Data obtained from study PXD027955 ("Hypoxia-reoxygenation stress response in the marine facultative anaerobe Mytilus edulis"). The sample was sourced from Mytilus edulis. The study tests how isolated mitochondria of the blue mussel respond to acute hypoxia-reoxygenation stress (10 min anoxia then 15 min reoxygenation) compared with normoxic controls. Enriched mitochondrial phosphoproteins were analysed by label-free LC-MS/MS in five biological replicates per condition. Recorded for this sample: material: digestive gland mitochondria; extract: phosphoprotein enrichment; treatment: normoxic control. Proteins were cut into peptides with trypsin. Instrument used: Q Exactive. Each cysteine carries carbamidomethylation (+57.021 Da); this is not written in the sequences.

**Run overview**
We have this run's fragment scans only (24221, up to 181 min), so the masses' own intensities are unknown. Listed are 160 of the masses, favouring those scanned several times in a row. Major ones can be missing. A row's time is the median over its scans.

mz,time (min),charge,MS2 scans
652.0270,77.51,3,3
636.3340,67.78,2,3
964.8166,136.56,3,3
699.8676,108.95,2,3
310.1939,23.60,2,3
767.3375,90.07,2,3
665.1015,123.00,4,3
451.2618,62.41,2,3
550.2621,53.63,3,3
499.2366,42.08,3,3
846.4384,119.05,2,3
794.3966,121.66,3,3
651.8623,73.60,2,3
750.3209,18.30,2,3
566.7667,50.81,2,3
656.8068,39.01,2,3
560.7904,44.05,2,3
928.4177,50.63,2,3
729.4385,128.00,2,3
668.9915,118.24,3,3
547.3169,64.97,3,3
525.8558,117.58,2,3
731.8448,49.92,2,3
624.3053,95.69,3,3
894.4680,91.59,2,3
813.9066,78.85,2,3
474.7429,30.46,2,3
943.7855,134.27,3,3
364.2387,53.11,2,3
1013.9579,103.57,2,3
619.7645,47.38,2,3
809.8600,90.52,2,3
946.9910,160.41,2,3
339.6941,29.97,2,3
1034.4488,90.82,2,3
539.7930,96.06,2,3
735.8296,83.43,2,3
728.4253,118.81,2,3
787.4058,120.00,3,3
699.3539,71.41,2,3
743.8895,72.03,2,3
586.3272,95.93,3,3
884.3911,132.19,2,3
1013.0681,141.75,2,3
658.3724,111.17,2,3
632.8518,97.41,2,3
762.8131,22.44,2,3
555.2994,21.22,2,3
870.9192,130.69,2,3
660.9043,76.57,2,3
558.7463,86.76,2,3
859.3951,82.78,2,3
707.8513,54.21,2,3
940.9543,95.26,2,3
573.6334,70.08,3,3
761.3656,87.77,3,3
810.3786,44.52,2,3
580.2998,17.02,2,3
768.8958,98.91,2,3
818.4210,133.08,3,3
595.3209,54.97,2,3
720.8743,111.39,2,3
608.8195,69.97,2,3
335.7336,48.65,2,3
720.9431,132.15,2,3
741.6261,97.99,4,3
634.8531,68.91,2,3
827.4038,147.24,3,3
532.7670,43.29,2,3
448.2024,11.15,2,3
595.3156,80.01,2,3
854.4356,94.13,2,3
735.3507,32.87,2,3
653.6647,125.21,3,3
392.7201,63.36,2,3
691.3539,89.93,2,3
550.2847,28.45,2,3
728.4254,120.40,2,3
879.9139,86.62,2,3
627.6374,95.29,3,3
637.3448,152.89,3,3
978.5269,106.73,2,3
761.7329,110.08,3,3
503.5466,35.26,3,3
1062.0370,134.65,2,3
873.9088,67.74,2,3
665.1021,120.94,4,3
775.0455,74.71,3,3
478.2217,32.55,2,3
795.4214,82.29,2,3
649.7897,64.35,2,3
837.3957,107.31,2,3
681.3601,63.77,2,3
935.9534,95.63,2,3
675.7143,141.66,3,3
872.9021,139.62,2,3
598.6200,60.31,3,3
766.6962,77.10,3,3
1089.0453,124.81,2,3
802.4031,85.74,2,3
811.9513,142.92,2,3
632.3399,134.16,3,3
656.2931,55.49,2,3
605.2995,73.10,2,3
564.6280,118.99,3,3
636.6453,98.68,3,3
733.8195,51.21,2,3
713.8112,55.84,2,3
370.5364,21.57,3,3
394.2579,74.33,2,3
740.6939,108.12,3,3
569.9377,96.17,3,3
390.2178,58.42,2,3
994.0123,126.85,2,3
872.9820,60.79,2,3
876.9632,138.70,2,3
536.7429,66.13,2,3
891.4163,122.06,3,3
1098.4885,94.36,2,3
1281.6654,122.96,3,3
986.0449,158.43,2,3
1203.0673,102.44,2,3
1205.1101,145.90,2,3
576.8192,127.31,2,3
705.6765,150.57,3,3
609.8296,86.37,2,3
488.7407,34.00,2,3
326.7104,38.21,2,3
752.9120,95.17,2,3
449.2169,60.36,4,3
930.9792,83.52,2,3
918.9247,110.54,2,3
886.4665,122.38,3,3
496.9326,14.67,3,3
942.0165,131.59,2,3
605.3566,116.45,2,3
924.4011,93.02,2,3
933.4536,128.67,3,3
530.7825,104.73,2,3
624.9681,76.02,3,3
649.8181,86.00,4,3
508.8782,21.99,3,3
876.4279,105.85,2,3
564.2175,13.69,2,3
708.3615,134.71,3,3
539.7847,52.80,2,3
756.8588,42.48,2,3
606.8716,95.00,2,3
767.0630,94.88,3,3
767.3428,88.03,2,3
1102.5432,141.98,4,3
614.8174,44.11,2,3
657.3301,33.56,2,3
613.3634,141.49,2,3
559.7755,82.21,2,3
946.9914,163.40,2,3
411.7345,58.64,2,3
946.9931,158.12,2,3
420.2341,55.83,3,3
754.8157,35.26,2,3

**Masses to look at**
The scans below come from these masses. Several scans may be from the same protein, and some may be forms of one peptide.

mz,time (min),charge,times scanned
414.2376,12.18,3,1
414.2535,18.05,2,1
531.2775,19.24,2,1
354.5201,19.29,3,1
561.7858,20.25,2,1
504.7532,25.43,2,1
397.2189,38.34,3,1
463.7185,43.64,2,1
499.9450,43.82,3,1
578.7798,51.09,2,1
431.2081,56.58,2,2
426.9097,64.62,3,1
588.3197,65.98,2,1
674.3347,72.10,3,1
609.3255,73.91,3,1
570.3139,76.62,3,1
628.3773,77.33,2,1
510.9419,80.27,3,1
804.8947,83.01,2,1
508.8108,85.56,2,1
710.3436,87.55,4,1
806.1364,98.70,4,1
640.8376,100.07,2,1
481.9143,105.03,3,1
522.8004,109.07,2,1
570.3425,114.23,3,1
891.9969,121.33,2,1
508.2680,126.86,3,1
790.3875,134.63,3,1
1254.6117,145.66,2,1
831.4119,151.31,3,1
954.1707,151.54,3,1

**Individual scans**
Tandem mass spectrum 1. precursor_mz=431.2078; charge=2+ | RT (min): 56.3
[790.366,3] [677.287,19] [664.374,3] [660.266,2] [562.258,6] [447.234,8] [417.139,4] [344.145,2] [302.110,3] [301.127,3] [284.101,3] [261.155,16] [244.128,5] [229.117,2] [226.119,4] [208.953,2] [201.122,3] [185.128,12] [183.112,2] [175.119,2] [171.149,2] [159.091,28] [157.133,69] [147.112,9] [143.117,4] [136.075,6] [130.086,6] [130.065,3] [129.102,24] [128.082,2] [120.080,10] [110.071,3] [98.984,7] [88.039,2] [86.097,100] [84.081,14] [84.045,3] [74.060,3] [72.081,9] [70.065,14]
Explained peaks: 147.112 is y(1), 261.155 is y(2), 447.234 is y(3), 562.258 is y(4), 677.287 is y(5), 790.366 is y(6), 185.128 is b(2), 129.102 is y(1)-18, 130.086 is y(1)-17, 244.128 is y(2)-17, 660.266 is y(5)-17, 157.133 is a(2), 201.122 is int(LD-28), 229.117 is int(LD), 301.127 is int(WN), 302.110 is int(DW), 344.145 is int(LDD), 417.139 is int(DDW), 84.081 is imm. K-17, 86.097 is imm. L/I, 88.039 is imm. D, 159.091 is imm. W
Plausible peptides: {"ALDDWNK": "99%"}

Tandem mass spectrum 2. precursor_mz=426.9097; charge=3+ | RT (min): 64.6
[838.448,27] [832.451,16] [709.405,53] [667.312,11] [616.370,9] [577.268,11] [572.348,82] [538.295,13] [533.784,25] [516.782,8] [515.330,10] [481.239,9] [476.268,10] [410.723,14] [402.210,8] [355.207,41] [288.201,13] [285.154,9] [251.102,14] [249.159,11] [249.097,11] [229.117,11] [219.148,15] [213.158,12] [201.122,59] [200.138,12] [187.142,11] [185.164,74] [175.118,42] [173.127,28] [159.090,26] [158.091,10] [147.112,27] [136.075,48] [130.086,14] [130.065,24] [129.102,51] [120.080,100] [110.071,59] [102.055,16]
Explained peaks: 175.118 is y(1), 288.201 is y(2), 515.330 is y(4), 572.348 is y(5), 709.405 is y(6), 355.207 is y(6)^2, 838.448 is y(7), 476.268 is y(8)^2, 533.784 is y(9)^2, 213.158 is b(2), 158.091 is y(1)-17, 410.723 is y(7)-18^2, 185.164 is a(2), 201.122 is int(DI-28), 229.117 is int(DI), 285.154 is int(GQV), 102.055 is imm. E, 110.071 is imm. H
Plausible peptides: {"LVDIEHGQVLR": "75%", "other": "25%"}

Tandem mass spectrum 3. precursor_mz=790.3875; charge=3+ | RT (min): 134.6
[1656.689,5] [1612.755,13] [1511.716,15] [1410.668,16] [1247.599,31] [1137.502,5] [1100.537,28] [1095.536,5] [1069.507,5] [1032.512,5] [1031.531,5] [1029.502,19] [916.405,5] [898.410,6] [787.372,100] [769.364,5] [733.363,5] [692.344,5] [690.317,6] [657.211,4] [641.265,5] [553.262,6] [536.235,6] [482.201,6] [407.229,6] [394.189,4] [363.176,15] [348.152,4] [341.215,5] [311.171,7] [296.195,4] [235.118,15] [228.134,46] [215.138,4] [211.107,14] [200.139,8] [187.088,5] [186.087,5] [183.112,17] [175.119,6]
Explained peaks: 553.262 is y(4), 690.317 is y(5), 787.372 is y(6), 394.189 is y(6)^2, 916.405 is y(7), 1029.502 is y(8), 1100.537 is y(9), 1247.599 is y(10), 1410.668 is y(11), 1511.716 is y(12), 1612.755 is y(13), 228.134 is b(2), 341.215 is b(3), 536.235 is y(4)-17, 769.364 is y(6)-18, 898.410 is y(7)-18, 211.107 is b(2)-17, 200.139 is a(2), 215.138 is int(LT), 235.118 is int(PH), 363.176 is int(PHQ), 641.265 is int(PHQYD)
Plausible peptides: {"INLTEWTTYFALEPHQYDK": "99%"}

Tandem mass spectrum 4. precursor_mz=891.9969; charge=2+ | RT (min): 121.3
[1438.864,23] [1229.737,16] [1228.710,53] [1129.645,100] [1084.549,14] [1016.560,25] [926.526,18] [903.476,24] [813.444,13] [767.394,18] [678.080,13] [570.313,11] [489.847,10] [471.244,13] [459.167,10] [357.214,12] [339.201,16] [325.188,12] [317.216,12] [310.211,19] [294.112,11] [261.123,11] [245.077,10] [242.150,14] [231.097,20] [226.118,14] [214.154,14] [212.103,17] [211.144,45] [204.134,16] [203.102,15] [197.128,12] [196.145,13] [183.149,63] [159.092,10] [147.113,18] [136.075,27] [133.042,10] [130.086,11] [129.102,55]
Explained peaks: 147.113 is y(1), 204.134 is y(2), 317.216 is y(3), 903.476 is y(8), 1016.560 is y(9), 1129.645 is y(10), 1228.710 is y(11), 231.097 is b(2), 129.102 is y(1)-18, 130.086 is y(1)-17, 203.102 is a(2), 310.211 is int(PLV), 325.188 is int(NPL), 357.214 is int(DKI), 471.244 is int(LIDE)
Plausible peptides: {"TENPLVLIDEVDKIGK": "99%"}

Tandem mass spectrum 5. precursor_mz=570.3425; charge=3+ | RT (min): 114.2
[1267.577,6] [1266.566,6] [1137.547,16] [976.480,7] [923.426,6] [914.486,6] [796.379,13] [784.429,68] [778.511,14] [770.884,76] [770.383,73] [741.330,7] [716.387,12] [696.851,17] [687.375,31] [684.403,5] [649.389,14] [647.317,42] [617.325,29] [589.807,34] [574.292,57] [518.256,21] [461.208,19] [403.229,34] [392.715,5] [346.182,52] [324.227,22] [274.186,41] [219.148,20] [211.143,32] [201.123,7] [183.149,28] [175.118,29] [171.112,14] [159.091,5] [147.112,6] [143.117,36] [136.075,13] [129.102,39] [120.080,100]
Explained peaks: 175.118 is y(1), 346.182 is y(3), 461.208 is y(4), 574.292 is y(5), 687.375 is y(6), 784.429 is y(7), 392.715 is y(7)^2, 778.511 is b(7), 324.227 is b(6)-17^2, 684.403 is int(PLLVNF), 120.080 is imm. F
Plausible peptides: {"IKPLLVNFPILDGNR": "99%"}

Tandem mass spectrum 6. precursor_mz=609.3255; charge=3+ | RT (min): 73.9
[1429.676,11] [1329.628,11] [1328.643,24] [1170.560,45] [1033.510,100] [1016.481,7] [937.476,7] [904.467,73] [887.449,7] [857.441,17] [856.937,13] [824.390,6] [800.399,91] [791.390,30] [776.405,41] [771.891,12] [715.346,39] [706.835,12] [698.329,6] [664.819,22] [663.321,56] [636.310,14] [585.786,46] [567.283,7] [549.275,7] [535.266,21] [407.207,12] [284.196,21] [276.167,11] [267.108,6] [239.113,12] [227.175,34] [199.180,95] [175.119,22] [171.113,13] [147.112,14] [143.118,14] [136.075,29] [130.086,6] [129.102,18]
Explained peaks: 175.119 is y(1), 276.167 is y(2), 407.207 is y(3), 535.266 is y(4), 663.321 is y(5), 776.405 is y(6), 904.467 is y(7), 1033.510 is y(8), 1170.560 is y(9), 585.786 is y(9)^2, 636.310 is y(10)^2, 1328.643 is y(11), 664.819 is y(11)^2, 1429.676 is y(12), 715.346 is y(12)^2, 771.891 is y(13)^2, 800.399 is y(14)^2, 856.937 is y(15)^2, 227.175 is b(2), 284.196 is b(3), 887.449 is y(7)-17, 1016.481 is y(8)-17, 706.835 is y(12)-17^2, 791.390 is y(14)-18^2, 199.180 is a(2), 143.118 is int(LG-28), 171.113 is int(LG), 239.113 is int(TH), 267.108 is int(HE), 857.441 is y(15)^2 M+1
Plausible peptides: {"LLGLTGTHEQIQQMTR": "99%"}

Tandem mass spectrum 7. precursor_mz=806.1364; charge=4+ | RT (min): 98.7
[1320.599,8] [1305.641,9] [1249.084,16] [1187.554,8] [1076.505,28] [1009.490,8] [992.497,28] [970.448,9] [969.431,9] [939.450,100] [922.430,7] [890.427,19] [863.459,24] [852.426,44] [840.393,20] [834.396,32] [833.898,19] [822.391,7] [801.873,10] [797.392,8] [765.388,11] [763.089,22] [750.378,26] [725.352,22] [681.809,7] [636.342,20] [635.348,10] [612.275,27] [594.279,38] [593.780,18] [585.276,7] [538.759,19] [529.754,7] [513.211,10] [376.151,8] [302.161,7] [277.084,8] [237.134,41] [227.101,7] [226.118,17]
Explained peaks: 636.342 is y(5), 765.388 is y(6), 852.426 is y(7), 939.450 is y(8), 1076.505 is y(9), 538.759 is y(9)^2, 833.898 is y(14)^2, 890.427 is y(15)^2, 237.134 is b(2), 513.211 is b(4), 612.275 is b(5), 725.352 is b(6), 840.393 is b(7), 969.431 is b(8), 834.396 is y(7)-18, 922.430 is y(8)-17, 529.754 is y(9)-18^2, 1187.554 is y(10)-17, 593.780 is y(10)-18^2, 594.279 is b(5)-18, 822.391 is b(7)-18, 277.084 is int(M(+15.99)E), 376.151 is int(VM(+15.99)E)
Plausible peptides: {"HVM(+15.99)EVIDEETNKLSFLDQHSSEFNVTR as its M+1 isotope": "85%", "HVM(+15.99)EVIDEETN(+0.98)KLSFLDQHSSEFNVTR": "10%"}

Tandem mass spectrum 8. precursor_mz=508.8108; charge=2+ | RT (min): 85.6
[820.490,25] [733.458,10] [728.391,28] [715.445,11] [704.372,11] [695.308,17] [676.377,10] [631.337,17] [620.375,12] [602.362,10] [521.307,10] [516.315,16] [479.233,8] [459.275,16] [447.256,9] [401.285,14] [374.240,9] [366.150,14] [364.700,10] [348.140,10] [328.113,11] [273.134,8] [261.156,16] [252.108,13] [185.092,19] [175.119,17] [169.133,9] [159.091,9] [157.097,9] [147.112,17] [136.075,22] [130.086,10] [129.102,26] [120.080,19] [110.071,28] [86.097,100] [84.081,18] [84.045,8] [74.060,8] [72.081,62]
Explained peaks: 147.112 is y(1), 261.156 is y(2), 374.240 is y(3), 521.307 is y(4), 620.375 is y(5), 733.458 is y(6), 820.490 is y(7), 459.275 is y(8)^2, 129.102 is y(1)-18, 130.086 is y(1)-17, 169.133 is a(2), 157.097 is int(PS-28), 185.092 is int(PS), 447.256 is int(SIVF), 72.081 is imm. V, 84.081 is imm. K-17, 86.097 is imm. L/I, 120.080 is imm. F
Plausible peptides: {"VPSIVFLNK": "99%"}

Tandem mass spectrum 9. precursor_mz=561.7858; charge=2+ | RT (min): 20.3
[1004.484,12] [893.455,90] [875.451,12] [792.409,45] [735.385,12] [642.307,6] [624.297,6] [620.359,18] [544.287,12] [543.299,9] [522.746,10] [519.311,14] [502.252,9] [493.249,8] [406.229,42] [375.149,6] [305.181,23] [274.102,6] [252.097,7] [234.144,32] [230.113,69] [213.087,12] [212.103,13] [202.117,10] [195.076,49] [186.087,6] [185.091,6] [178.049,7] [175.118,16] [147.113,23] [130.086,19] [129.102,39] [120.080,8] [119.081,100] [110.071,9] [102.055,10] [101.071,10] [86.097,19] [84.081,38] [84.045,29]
Explained peaks: 147.113 is y(1), 234.144 is y(2), 305.181 is y(3), 406.229 is y(4), 519.311 is y(5), 620.359 is y(6), 735.385 is y(7), 792.409 is y(8), 893.455 is y(9), 230.113 is b(2), 129.102 is y(1)-18, 130.086 is y(1)-17, 875.451 is y(9)-18, 1004.484 is y(10)-17, 502.252 is y(10)-18^2, 212.103 is b(2)-18, 213.087 is b(2)-17, 202.117 is a(2), 274.102 is int(TGD), 375.149 is int(TGDT), 84.045 is imm. Q-17, 84.081 is imm. K-17, 86.097 is imm. L/I, 101.071 is imm. Q
Plausible peptides: {"TQTGDTLTASK": "99%"}

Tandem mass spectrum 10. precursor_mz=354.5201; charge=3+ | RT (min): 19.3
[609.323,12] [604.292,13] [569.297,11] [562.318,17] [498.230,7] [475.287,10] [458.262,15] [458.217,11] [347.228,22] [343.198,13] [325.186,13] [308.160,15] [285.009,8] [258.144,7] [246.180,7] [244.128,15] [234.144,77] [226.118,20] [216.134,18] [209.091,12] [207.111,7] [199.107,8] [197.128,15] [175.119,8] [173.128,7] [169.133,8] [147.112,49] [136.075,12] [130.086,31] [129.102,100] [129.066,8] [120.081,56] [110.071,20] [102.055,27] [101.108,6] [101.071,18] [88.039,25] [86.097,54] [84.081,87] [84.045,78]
Explained peaks: 147.112 is y(1), 234.144 is y(2), 347.228 is y(3), 475.287 is y(4), 244.128 is b(2), 343.198 is b(3), 129.102 is y(1)-18, 130.086 is y(1)-17, 458.262 is y(4)-17, 226.118 is b(2)-18, 325.186 is b(3)-18, 88.039 is a(1), 216.134 is a(2), 84.045 is imm. E-18, 84.081 is imm. K-17, 86.097 is imm. L/I, 101.071 is imm. Q, 101.108 is imm. K, 102.055 is imm. E
Plausible peptides: {"DKVDEQISK": "99%"}

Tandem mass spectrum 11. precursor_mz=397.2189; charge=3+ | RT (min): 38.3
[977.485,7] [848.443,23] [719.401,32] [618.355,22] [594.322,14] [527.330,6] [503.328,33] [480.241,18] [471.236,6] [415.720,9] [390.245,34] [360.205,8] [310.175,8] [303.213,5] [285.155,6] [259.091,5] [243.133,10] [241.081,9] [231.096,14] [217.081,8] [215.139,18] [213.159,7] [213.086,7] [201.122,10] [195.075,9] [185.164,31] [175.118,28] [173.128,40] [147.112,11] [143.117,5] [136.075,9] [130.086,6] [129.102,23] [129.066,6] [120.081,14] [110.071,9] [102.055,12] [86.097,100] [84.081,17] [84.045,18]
Explained peaks: 175.118 is y(1), 303.213 is y(2), 390.245 is y(3), 503.328 is y(4), 618.355 is y(5), 719.401 is y(6), 360.205 is y(6)^2, 848.443 is y(7), 977.485 is y(8), 213.159 is b(2), 415.720 is y(7)-18^2, 480.241 is y(8)-18^2, 185.164 is a(2), 173.128 is int(IS-28), 201.122 is int(IS), 213.086 is int(ET-18), 215.139 is int(LE-28), 217.081 is int(TD), 231.096 is int(ET), 241.081 is int(EE-18), 243.133 is int(LE), 259.091 is int(EE), 84.045 is imm. E-18, 84.081 is imm. K-17, 86.097 is imm. L/I, 102.055 is imm. E
Plausible peptides: {"VLEETDISKR": "99%"}

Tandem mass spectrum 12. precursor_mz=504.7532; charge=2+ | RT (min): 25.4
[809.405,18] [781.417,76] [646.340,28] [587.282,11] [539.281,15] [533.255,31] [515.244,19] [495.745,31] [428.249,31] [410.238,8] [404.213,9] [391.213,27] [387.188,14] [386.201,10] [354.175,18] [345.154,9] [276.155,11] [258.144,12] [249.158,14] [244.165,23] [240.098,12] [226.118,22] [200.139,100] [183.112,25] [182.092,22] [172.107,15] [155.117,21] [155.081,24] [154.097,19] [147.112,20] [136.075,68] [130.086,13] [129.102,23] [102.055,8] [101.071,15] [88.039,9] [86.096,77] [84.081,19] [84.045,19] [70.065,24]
Explained peaks: nothing assigned
Plausible peptides: unidentified

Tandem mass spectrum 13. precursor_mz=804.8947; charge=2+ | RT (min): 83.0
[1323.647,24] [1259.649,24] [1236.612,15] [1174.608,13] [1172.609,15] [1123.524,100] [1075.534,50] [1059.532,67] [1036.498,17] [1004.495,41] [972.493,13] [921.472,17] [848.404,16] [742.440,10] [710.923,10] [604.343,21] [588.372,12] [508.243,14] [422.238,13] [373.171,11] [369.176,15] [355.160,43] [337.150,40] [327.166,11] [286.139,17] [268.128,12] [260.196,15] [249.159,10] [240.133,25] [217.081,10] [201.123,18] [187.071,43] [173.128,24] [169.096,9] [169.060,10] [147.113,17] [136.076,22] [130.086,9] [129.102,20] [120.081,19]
Explained peaks: 147.113 is y(1), 260.196 is y(2), 588.372 is y(5), 921.472 is y(8), 1036.498 is y(9), 1123.524 is y(10), 1236.612 is y(11), 1323.647 is y(12), 187.071 is b(2), 286.139 is b(3), 373.171 is b(4), 129.102 is y(1)-18, 130.086 is y(1)-17, 742.440 is y(7)-64, 972.493 is y(9)-64, 1059.532 is y(10)-64, 1172.609 is y(11)-64, 1259.649 is y(12)-64, 169.060 is b(2)-18, 268.128 is b(3)-18, 355.160 is b(4)-18, 173.128 is int(SI-28), 201.123 is int(SI)
Plausible peptides: {"EGVSISDDAM(+15.99)NTLIK": "99%"}

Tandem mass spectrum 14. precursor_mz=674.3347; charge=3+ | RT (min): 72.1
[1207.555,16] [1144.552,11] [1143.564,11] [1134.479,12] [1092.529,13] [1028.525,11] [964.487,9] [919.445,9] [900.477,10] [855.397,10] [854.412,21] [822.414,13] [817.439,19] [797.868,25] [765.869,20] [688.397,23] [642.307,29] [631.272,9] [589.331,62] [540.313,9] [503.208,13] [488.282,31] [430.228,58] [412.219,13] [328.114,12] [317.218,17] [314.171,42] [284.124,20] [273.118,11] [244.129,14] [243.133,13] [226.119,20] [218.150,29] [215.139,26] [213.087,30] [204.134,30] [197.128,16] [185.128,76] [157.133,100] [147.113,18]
Explained peaks: 147.113 is y(1), 204.134 is y(2), 317.218 is y(3), 488.282 is y(5), 589.331 is y(6), 688.397 is y(7), 817.439 is y(8), 1092.529 is y(11), 1207.555 is y(12), 797.868 is y(16)^2, 854.412 is y(17)^2, 185.128 is b(2), 314.171 is b(3), 900.477 is y(9)-64, 1143.564 is y(12)-64, 765.869 is y(16)-64^2, 822.414 is y(17)-64^2, 157.133 is a(2), 215.139 is int(LE-28), 243.133 is int(LE), 244.129 is int(DK), 273.118 is int(TGN)
Plausible peptides: {"ALEIGSDKDGAM(+15.99)EVTGNLGK": "99%"}

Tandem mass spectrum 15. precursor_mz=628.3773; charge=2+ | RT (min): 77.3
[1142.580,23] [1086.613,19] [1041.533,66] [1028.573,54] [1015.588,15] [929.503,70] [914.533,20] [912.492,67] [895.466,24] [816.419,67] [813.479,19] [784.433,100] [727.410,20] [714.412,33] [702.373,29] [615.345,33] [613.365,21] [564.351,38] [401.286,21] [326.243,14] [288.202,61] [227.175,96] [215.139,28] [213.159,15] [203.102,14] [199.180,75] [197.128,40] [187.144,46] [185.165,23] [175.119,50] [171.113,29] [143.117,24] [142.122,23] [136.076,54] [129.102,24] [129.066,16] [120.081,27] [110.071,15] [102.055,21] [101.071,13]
Explained peaks: 175.119 is y(1), 288.202 is y(2), 615.345 is y(5), 702.373 is y(6), 816.419 is y(7), 929.503 is y(8), 1028.573 is y(9), 227.175 is b(2), 326.243 is b(3), 199.180 is a(2), 185.165 is int(LV-28), 187.144 is int(TI-28), 197.128 is int(TI-18), 213.159 is int(LV), 215.139 is int(TI), 102.055 is imm. E
Plausible peptides: {"ILVLNSPETIR as its M+1 isotope": "99%"}

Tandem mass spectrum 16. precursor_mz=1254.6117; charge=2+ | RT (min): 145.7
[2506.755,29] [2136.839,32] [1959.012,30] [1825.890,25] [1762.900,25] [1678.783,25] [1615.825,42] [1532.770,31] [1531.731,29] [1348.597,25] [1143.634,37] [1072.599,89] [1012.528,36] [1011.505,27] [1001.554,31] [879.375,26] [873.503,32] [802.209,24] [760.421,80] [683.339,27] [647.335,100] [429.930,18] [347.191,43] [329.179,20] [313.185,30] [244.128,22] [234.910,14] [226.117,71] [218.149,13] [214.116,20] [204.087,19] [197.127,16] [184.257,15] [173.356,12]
Explained peaks: 218.149 is y(2), 347.191 is y(3), 647.335 is y(6), 760.421 is y(7), 873.503 is y(8), 1001.554 is y(9), 1072.599 is y(10), 1143.634 is y(11), 1678.783 is y(15), 1825.890 is y(16), 1011.505 is y(18)^2, 244.128 is b(3), 683.339 is b(8), 329.179 is y(3)-18, 226.117 is b(3)-18, 197.127 is int(PV), 313.185 is int(AQL)
Plausible peptides: {"GSVAGDPVFM(+15.99)CDLAAQLLNSVEAK": "99%"}

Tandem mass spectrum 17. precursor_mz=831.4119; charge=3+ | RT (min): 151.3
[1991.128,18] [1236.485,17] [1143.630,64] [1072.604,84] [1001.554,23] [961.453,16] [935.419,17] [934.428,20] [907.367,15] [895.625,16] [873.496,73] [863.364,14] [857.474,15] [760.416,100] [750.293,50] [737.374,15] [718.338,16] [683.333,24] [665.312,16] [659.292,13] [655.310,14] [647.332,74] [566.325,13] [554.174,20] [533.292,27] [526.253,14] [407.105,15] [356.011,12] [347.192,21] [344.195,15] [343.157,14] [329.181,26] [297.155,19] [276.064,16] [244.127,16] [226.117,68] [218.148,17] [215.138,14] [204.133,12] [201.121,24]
Compared with scan 16, this peptide measures about 15.99 Da lighter. Shared peaks include that scan's y(2), y(3), y(6), y(7), y(8), y(9), y(10) and y(11).
Explained peaks: 218.148 is y(2), 347.192 is y(3), 533.292 is y(5), 647.332 is y(6), 760.416 is y(7), 873.496 is y(8), 1001.554 is y(9), 1072.604 is y(10), 1143.630 is y(11), 244.127 is b(3), 683.333 is b(8), 961.453 is b(10), 1236.485 is b(12), 201.121 is y(2)-17, 329.181 is y(3)-18, 226.117 is b(3)-18, 297.155 is b(4)-18, 665.312 is b(8)-18, 276.064 is int(CD), 343.157 is int(VAGD), 344.195 is int(PVF), 407.105 is int(MCD), 554.174 is int(FMCD), 750.293 is int(PVFMCD)
Plausible peptides: {"GSVAGDPVFMCDLAAQLLNSVEAK": "99%"}

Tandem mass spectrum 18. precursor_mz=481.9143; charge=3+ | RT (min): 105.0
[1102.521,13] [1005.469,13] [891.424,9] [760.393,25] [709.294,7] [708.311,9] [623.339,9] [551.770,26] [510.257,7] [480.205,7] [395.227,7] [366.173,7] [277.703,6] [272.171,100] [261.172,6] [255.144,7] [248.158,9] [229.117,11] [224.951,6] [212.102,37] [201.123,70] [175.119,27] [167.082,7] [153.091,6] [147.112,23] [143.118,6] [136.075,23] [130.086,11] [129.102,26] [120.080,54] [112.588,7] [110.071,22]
Explained peaks: 147.112 is y(1), 248.158 is y(2), 395.227 is y(3), 510.257 is y(4), 623.339 is y(5), 760.393 is y(6), 891.424 is y(7), 1005.469 is y(8), 1102.521 is y(9), 551.770 is y(9)^2, 229.117 is b(2), 129.102 is y(1)-18, 130.086 is y(1)-17, 201.123 is a(2), 212.102 is int(PN), 366.173 is int(HLD), 708.311 is int(PNMHLD), 110.071 is imm. H, 120.080 is imm. F
Plausible peptides: {"IDIPNMHLDFTK": "99%"}

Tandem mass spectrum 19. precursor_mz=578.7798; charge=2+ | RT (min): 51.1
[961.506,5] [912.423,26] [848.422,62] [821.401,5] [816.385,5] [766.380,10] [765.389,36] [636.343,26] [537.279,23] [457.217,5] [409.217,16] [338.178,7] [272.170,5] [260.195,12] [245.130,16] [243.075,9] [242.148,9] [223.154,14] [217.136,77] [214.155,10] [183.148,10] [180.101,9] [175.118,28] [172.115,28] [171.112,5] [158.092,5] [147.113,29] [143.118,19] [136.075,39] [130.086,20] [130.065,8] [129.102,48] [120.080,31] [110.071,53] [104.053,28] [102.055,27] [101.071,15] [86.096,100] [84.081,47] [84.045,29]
Explained peaks: 175.118 is y(1), 338.178 is y(2), 409.217 is y(3), 537.279 is y(4), 636.343 is y(5), 765.389 is y(6), 912.423 is y(7), 245.130 is b(2), 158.092 is y(1)-17, 848.422 is y(7)-64, 961.506 is y(8)-64, 217.136 is a(2), 84.045 is imm. E-18, 86.096 is imm. L/I, 101.071 is imm. Q, 102.055 is imm. E, 104.053 is imm. M, 136.075 is imm. Y
Plausible peptides: {"MIM(+15.99)EVQAYR": "99%"}

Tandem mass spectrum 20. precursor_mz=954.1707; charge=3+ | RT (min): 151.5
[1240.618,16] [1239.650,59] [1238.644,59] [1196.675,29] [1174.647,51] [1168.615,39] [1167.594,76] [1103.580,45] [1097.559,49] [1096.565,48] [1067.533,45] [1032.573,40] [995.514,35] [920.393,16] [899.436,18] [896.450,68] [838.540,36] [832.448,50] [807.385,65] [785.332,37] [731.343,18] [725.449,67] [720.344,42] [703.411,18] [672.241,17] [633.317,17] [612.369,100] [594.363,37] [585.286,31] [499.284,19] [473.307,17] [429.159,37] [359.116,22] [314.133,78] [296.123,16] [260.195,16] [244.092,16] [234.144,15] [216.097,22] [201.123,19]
Explained peaks: 260.195 is y(2), 473.307 is y(4), 896.450 is y(7), 995.514 is y(8), 1096.565 is y(9), 1167.594 is y(10), 1238.644 is y(11), 612.369 is b(6), 725.449 is b(7), 838.540 is b(8), 703.411 is y(6)-64, 832.448 is y(7)-64, 1032.573 is y(9)-64, 1174.647 is y(11)-64, 594.363 is b(6)-18, 296.123 is int(DPT-18), 314.133 is int(DPT), 359.116 is int(DQD), 429.159 is int(DPTD), 1097.559 is y(9) M+1, 1239.650 is y(11) M+1
Plausible peptides: {"AILSQVLLDQDPTDIAATVEM(+15.99)FNVLK": "90%"}

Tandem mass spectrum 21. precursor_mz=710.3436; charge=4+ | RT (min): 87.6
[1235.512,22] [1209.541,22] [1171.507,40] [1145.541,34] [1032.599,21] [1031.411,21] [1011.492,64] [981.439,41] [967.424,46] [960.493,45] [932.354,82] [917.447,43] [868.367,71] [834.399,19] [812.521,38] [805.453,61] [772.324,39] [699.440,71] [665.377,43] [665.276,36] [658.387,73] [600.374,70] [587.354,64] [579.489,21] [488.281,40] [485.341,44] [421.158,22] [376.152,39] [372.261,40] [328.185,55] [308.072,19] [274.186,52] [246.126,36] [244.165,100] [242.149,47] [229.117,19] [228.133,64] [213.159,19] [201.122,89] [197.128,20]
Explained peaks: 244.165 is y(2), 372.261 is y(3), 485.341 is y(4), 600.374 is y(5), 699.440 is y(6), 812.521 is y(7), 229.117 is b(2), 376.152 is b(3), 201.122 is a(2), 328.185 is int(IVD), 421.158 is int(LM(+15.99)C)
Plausible peptides: {"DLM(+15.99)CIQSLCQDKDGQAM(+15.99)IVDIKPK": "90%"}

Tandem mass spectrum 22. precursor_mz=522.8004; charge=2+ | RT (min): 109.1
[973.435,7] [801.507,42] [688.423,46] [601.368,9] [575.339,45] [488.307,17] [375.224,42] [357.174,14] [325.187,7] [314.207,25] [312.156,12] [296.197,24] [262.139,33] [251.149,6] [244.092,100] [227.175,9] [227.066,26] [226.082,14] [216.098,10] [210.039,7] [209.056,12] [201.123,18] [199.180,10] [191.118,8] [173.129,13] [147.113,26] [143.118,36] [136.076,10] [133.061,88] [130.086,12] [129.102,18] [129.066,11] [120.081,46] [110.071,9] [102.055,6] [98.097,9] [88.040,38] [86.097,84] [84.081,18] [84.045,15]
Explained peaks: 147.113 is y(1), 262.139 is y(2), 375.224 is y(3), 488.307 is y(4), 575.339 is y(5), 688.423 is y(6), 801.507 is y(7), 244.092 is b(2), 357.174 is b(3), 129.102 is y(1)-18, 130.086 is y(1)-17, 226.082 is b(2)-18, 227.066 is b(2)-17, 88.040 is a(1), 216.098 is a(2), 173.129 is int(LS-28), 199.180 is int(LL-28), 201.123 is int(LS), 227.175 is int(LL), 296.197 is int(LLS-18), 314.207 is int(LLS), 84.045 is imm. Q-17, 84.081 is imm. K-17, 86.097 is imm. L/I
Plausible peptides: {"DQLLSILDK": "99%"}

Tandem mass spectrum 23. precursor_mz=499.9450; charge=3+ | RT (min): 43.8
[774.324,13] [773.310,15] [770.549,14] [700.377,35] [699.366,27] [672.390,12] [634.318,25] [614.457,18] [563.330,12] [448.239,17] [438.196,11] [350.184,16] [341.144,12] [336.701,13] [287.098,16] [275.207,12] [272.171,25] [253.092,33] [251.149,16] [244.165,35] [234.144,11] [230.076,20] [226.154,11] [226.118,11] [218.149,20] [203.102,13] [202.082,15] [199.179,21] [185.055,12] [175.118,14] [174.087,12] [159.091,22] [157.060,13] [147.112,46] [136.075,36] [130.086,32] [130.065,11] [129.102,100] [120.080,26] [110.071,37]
Explained peaks: 147.112 is y(1), 244.165 is y(2), 699.366 is y(7), 350.184 is y(7)^2, 563.330 is b(5), 700.377 is b(6), 129.102 is y(1)-18, 130.086 is y(1)-17, 226.154 is y(2)-18, 672.390 is a(6), 110.071 is imm. H
Plausible peptides: {"AQLHLHVPEGATPK": "90%"}

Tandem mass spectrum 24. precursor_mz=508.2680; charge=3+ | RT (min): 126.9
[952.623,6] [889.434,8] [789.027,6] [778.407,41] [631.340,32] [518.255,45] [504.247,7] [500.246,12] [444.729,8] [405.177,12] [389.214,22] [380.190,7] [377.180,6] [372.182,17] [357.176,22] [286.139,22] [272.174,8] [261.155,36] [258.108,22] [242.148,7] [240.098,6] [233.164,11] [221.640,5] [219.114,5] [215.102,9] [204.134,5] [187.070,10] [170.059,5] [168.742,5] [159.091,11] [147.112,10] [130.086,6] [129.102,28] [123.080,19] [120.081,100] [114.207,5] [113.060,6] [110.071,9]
Explained peaks: 147.112 is y(1), 204.134 is y(2), 261.155 is y(3), 389.214 is y(4), 518.255 is y(5), 631.340 is y(6), 778.407 is y(7), 215.102 is b(2), 286.139 is b(3), 357.176 is b(4), 504.247 is b(5), 129.102 is y(1)-18, 130.086 is y(1)-17, 500.246 is y(5)-18, 889.434 is y(8)-17, 444.729 is y(8)-18^2, 187.070 is int(DA), 219.114 is int(AF), 240.098 is int(EQ-18), 242.148 is int(LQ), 258.108 is int(EQ), 405.177 is int(DAAF), 120.081 is imm. F
Plausible peptides: {"VDAAFLQFIEQGGK": "99%"}

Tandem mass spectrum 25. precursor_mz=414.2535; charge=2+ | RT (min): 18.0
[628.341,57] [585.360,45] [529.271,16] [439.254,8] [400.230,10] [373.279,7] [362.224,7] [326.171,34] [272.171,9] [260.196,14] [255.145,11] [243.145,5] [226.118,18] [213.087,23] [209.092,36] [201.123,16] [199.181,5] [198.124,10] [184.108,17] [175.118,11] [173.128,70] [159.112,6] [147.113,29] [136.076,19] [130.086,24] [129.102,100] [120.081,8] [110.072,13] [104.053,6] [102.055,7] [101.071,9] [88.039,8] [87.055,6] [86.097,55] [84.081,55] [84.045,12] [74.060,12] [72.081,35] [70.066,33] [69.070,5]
Explained peaks: 147.113 is y(1), 260.196 is y(2), 373.279 is y(3), 585.360 is y(5), 243.145 is b(2), 129.102 is y(1)-18, 130.086 is y(1)-17, 226.118 is b(2)-17, 87.055 is a(1), 326.171 is int(PDI), 439.254 is int(PDIL), 70.066 is imm. P, 84.081 is imm. K-17, 86.097 is imm. L/I, 88.039 is imm. D
Plausible peptides: {"NKPDILK": "65%", "other": "35%"}

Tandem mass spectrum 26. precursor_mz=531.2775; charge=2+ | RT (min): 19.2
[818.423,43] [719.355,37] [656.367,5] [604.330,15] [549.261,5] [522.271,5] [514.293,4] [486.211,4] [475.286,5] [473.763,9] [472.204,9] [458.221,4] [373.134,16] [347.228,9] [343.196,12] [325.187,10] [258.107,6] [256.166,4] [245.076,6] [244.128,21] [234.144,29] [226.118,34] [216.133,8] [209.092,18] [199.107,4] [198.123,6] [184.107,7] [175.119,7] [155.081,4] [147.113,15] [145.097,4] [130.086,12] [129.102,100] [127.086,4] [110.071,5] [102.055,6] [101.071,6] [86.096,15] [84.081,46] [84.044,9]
The same neutral mass as scan 10, in a different charge state and at about the same time. Recurring here: scan 10's b(2), b(3), y(1), y(2), y(3) and y(4).
Explained peaks: 147.113 is y(1), 234.144 is y(2), 347.228 is y(3), 475.286 is y(4), 604.330 is y(5), 719.355 is y(6), 818.423 is y(7), 473.763 is y(8)^2, 244.128 is b(2), 343.196 is b(3), 458.221 is b(4), 129.102 is y(1)-18, 130.086 is y(1)-17, 226.118 is b(2)-18, 325.187 is b(3)-18, 216.133 is a(2), 522.271 is p-18^2, 245.076 is int(DE), 258.107 is int(EQ), 373.134 is int(DEQ), 472.204 is int(VDEQ), 84.044 is imm. E-18, 84.081 is imm. K-17, 86.096 is imm. L/I, 101.071 is imm. Q, 102.055 is imm. E
Plausible peptides: {"DKVDEQISK": "99%"}

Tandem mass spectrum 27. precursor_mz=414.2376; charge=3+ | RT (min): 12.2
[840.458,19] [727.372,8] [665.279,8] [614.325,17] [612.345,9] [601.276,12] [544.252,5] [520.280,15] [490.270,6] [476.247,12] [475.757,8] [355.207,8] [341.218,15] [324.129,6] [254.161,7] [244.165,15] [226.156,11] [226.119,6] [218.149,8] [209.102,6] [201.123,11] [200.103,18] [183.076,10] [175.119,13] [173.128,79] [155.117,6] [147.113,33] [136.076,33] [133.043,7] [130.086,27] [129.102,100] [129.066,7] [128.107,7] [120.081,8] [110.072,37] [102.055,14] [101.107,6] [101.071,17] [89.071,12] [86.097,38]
Explained peaks: nothing assigned
Plausible peptides: no confident match

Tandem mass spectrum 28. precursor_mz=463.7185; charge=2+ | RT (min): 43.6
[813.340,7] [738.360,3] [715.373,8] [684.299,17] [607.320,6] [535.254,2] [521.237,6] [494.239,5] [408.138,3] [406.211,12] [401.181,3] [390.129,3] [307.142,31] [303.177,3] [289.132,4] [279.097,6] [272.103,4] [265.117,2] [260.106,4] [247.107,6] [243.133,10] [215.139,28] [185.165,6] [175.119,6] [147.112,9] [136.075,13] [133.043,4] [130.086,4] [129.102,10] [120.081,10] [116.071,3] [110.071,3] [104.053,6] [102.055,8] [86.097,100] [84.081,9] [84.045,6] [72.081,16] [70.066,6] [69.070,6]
Explained peaks: 147.112 is y(1), 307.142 is y(2), 406.211 is y(3), 521.237 is y(4), 684.299 is y(5), 813.340 is y(6), 243.133 is b(2), 129.102 is y(1)-18, 130.086 is y(1)-17, 289.132 is y(2)-18, 215.139 is a(2), 260.106 is int(VC), 279.097 is int(YD), 390.129 is int(EYD-18), 408.138 is int(EYD), 72.081 is imm. V, 84.045 is imm. E-18, 84.081 is imm. K-17, 86.097 is imm. L/I, 102.055 is imm. E, 133.043 is imm. C(cam), 136.075 is imm. Y
Plausible peptides: {"IEYDVCK": "99%"}

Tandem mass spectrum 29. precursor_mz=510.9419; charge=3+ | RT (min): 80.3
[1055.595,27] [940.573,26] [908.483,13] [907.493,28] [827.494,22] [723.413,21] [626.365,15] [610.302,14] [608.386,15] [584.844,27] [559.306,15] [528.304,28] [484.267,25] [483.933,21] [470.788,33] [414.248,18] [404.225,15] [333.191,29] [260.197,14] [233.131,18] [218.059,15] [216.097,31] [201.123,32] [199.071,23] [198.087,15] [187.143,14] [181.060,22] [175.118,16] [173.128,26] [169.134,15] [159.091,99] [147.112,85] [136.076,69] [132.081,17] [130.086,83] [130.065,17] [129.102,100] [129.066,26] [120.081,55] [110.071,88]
Explained peaks: 147.112 is y(1), 333.191 is y(2), 404.225 is y(3), 827.494 is y(7), 414.248 is y(7)^2, 940.573 is y(8), 470.788 is y(8)^2, 1055.595 is y(9), 528.304 is y(9)^2, 584.844 is y(10)^2, 216.097 is b(2), 129.102 is y(1)-18, 130.086 is y(1)-17, 198.087 is b(2)-18, 199.071 is b(2)-17, 159.091 is imm. W
Plausible peptides: {"TNM(+15.99)LDLGRPIAWK": "99%"}

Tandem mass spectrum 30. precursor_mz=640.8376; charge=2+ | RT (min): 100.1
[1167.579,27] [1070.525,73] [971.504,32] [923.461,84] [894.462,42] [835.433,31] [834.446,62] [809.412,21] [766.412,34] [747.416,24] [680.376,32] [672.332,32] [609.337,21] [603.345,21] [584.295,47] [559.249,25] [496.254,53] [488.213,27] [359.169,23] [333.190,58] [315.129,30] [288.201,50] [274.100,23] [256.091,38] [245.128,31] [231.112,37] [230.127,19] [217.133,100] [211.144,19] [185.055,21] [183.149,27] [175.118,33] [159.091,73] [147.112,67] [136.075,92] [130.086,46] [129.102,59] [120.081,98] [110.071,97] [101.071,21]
Explained peaks: 147.112 is y(1), 333.190 is y(2), 496.254 is y(3), 609.337 is y(4), 680.376 is y(5), 809.412 is y(6), 923.461 is y(7), 1070.525 is y(8), 1167.579 is y(9), 584.295 is y(9)^2, 211.144 is b(2), 672.332 is b(6), 129.102 is y(1)-18, 130.086 is y(1)-17, 183.149 is a(2), 217.133 is int(PF-28), 245.128 is int(PF), 315.129 is int(NEA), 359.169 is int(PFN), 488.213 is int(PFNE), 559.249 is int(PFNEA), 120.081 is imm. F, 136.075 is imm. Y, 159.091 is imm. W
Plausible peptides: {"IPFNEALYWK": "99%"}

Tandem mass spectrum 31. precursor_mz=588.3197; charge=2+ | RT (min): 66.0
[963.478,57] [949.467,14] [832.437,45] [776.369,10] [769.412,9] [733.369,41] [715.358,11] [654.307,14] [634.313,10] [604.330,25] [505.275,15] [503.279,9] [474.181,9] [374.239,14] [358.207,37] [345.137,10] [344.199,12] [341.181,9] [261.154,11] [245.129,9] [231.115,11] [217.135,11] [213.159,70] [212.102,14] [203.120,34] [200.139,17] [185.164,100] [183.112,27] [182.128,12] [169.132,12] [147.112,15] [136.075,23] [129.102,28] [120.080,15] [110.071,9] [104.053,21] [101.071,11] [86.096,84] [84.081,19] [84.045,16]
Explained peaks: 147.112 is y(1), 374.239 is y(3), 503.279 is y(4), 604.330 is y(5), 733.369 is y(6), 832.437 is y(7), 963.478 is y(8), 213.159 is b(2), 344.199 is b(3), 129.102 is y(1)-18, 715.358 is y(6)-18, 185.164 is a(2), 203.120 is int(MV-28), 217.135 is int(LM-28), 231.115 is int(MV), 245.129 is int(LM), 345.137 is int(TEN), 474.181 is int(ETEN), 84.045 is imm. E-18, 84.081 is imm. K-17, 86.096 is imm. L/I, 104.053 is imm. M
Plausible peptides: {"VLMVETENIK": "99%"}

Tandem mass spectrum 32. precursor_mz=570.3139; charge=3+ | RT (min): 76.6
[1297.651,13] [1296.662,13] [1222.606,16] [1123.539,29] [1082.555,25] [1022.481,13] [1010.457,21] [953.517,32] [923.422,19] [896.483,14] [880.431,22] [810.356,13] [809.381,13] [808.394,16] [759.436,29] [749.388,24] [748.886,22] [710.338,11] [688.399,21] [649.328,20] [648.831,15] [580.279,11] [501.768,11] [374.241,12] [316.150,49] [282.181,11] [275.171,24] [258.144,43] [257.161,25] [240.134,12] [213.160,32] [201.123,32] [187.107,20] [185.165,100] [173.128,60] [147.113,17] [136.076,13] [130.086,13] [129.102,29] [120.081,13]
Explained peaks: 147.113 is y(1), 275.171 is y(2), 374.241 is y(3), 688.399 is y(6), 759.436 is y(7), 953.517 is y(9), 1082.555 is y(10), 1296.662 is y(12), 648.831 is y(12)^2, 748.886 is y(14)^2, 213.160 is b(2), 1222.606 is b(12), 129.102 is y(1)-18, 130.086 is y(1)-17, 257.161 is y(2)-18, 258.144 is y(2)-17, 282.181 is b(3)-18, 185.165 is a(2), 173.128 is int(LS-28), 201.123 is int(LS), 316.150 is int(SID), 649.328 is y(12)^2 M+1, 749.388 is y(14)^2 M+1
Plausible peptides: {"VLSIDVEGHASNLVQK": "99%"}

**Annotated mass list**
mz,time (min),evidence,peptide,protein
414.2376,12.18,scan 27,not assigned,-
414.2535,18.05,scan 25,NKPDILK (uncertain),-
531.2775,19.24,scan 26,DKVDEQISK,Tetraspanin (A0A8S3TXL2)
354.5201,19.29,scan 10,DKVDEQISK,Tetraspanin (A0A8S3TXL2)
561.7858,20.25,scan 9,TQTGDTLTASK,FusA (A0A8S3T2H5)
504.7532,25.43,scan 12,not assigned,-
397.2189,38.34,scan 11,VLEETDISKR,"a variant or close relative of Lon protease homolog, mitochondrial (A0A8S3PXH2)"
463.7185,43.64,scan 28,IEYDVCK,"Lon protease homolog, mitochondrial (A0A8S3PXH2)"
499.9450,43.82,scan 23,AQLHLHVPEGATPK,"Lon protease homolog, mitochondrial (A0A8S3PXH2)"
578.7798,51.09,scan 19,MIM(+15.99)EVQAYR,"Lon protease homolog, mitochondrial (A0A8S3PXH2)"
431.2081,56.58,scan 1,ALDDWNK,Tetraspanin (A0A8S3TXL2)
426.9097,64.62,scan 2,LVDIEHGQVLR (uncertain),-
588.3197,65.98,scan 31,VLMVETENIK,"Lon protease homolog, mitochondrial (A0A8S3PXH2)"
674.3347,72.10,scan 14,ALEIGSDKDGAM(+15.99)EVTGNLGK,"Lon protease homolog, mitochondrial (A0A8S3PXH2)"
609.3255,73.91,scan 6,LLGLTGTHEQIQQMTR,SCO1 (A0A8S3REI6)
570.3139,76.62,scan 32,VLSIDVEGHASNLVQK,HLCS (A0A8S3V5V8)
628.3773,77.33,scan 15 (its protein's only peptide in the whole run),ILVLNSPETIR as its M+1 isotope,CYP17A (A0A8S3TW66) (rests on one peptide)
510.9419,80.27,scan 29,TNM(+15.99)LDLGRPIAWK,HLCS (A0A8S3V5V8)
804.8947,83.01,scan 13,EGVSISDDAM(+15.99)NTLIK,"Lon protease homolog, mitochondrial (A0A8S3PXH2)"
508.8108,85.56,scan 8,VPSIVFLNK,FusA (A0A8S3T2H5)
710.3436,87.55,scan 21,DLM(+15.99)CIQSLCQDKDGQAM(+15.99)IVDIKPK,HLCS (A0A8S3V5V8)
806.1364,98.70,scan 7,HVM(+15.99)EVIDEETNKLSFLDQHSSEFNVTR as its M+1 isotope,"Lon protease homolog, mitochondrial (A0A8S3PXH2)"
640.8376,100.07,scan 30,IPFNEALYWK,HLCS (A0A8S3V5V8)
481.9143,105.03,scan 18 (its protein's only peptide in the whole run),IDIPNMHLDFTK,CYP17A (A0A8S3TW66) (rests on one peptide)
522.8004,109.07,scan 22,DQLLSILDK,"Lon protease homolog, mitochondrial (A0A8S3PXH2)"
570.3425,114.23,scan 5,IKPLLVNFPILDGNR,FusA (A0A8S3T2H5)
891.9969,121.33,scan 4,TENPLVLIDEVDKIGK,"Lon protease homolog, mitochondrial (A0A8S3PXH2)"
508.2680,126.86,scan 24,VDAAFLQFIEQGGK,HLCS (A0A8S3V5V8)
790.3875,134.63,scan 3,INLTEWTTYFALEPHQYDK,HLCS (A0A8S3V5V8)
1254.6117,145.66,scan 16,GSVAGDPVFM(+15.99)CDLAAQLLNSVEAK,"Lon protease homolog, mitochondrial (A0A8S3PXH2)"
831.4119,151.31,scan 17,GSVAGDPVFMCDLAAQLLNSVEAK,"Lon protease homolog, mitochondrial (A0A8S3PXH2)"
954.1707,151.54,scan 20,AILSQVLLDQDPTDIAATVEM(+15.99)FNVLK,HLCS (A0A8S3V5V8)

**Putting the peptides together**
- Scans 1, 10 and 26: 2 peptides of Tetraspanin (MEDL_50794, A0A8S3TXL2). These scans cover residues 108-116 and 127-133 of its 225 residues.
- Scans 3, 20, 21, 24, 29, 30 and 32: 7 peptides of HLCS (MEDL_61781, A0A8S3V5V8). These scans cover residues 82-100, 131-143, 182-197, 317-330, 382-405, 412-437 and 493-502 of its 668 residues.
- Scans 4, 7, 11, 13, 14, 16, 17, 19, 22, 23, 28 and 31: 11 peptides of Lon protease homolog, mitochondrial (MEDL_3219, A0A8S3PXH2) or of its close relatives.
- Scans 5, 8 and 9: 3 peptides of FusA (MEDL_41049, A0A8S3T2H5). These scans cover residues 100-108, 129-143 and 348-358 of its 688 residues.
- Scans 15 and 18: 2 peptides of CYP17A (MEDL_50300, A0A8S3TW66). These scans cover residues 43-54 and 72-82 of its 430 residues.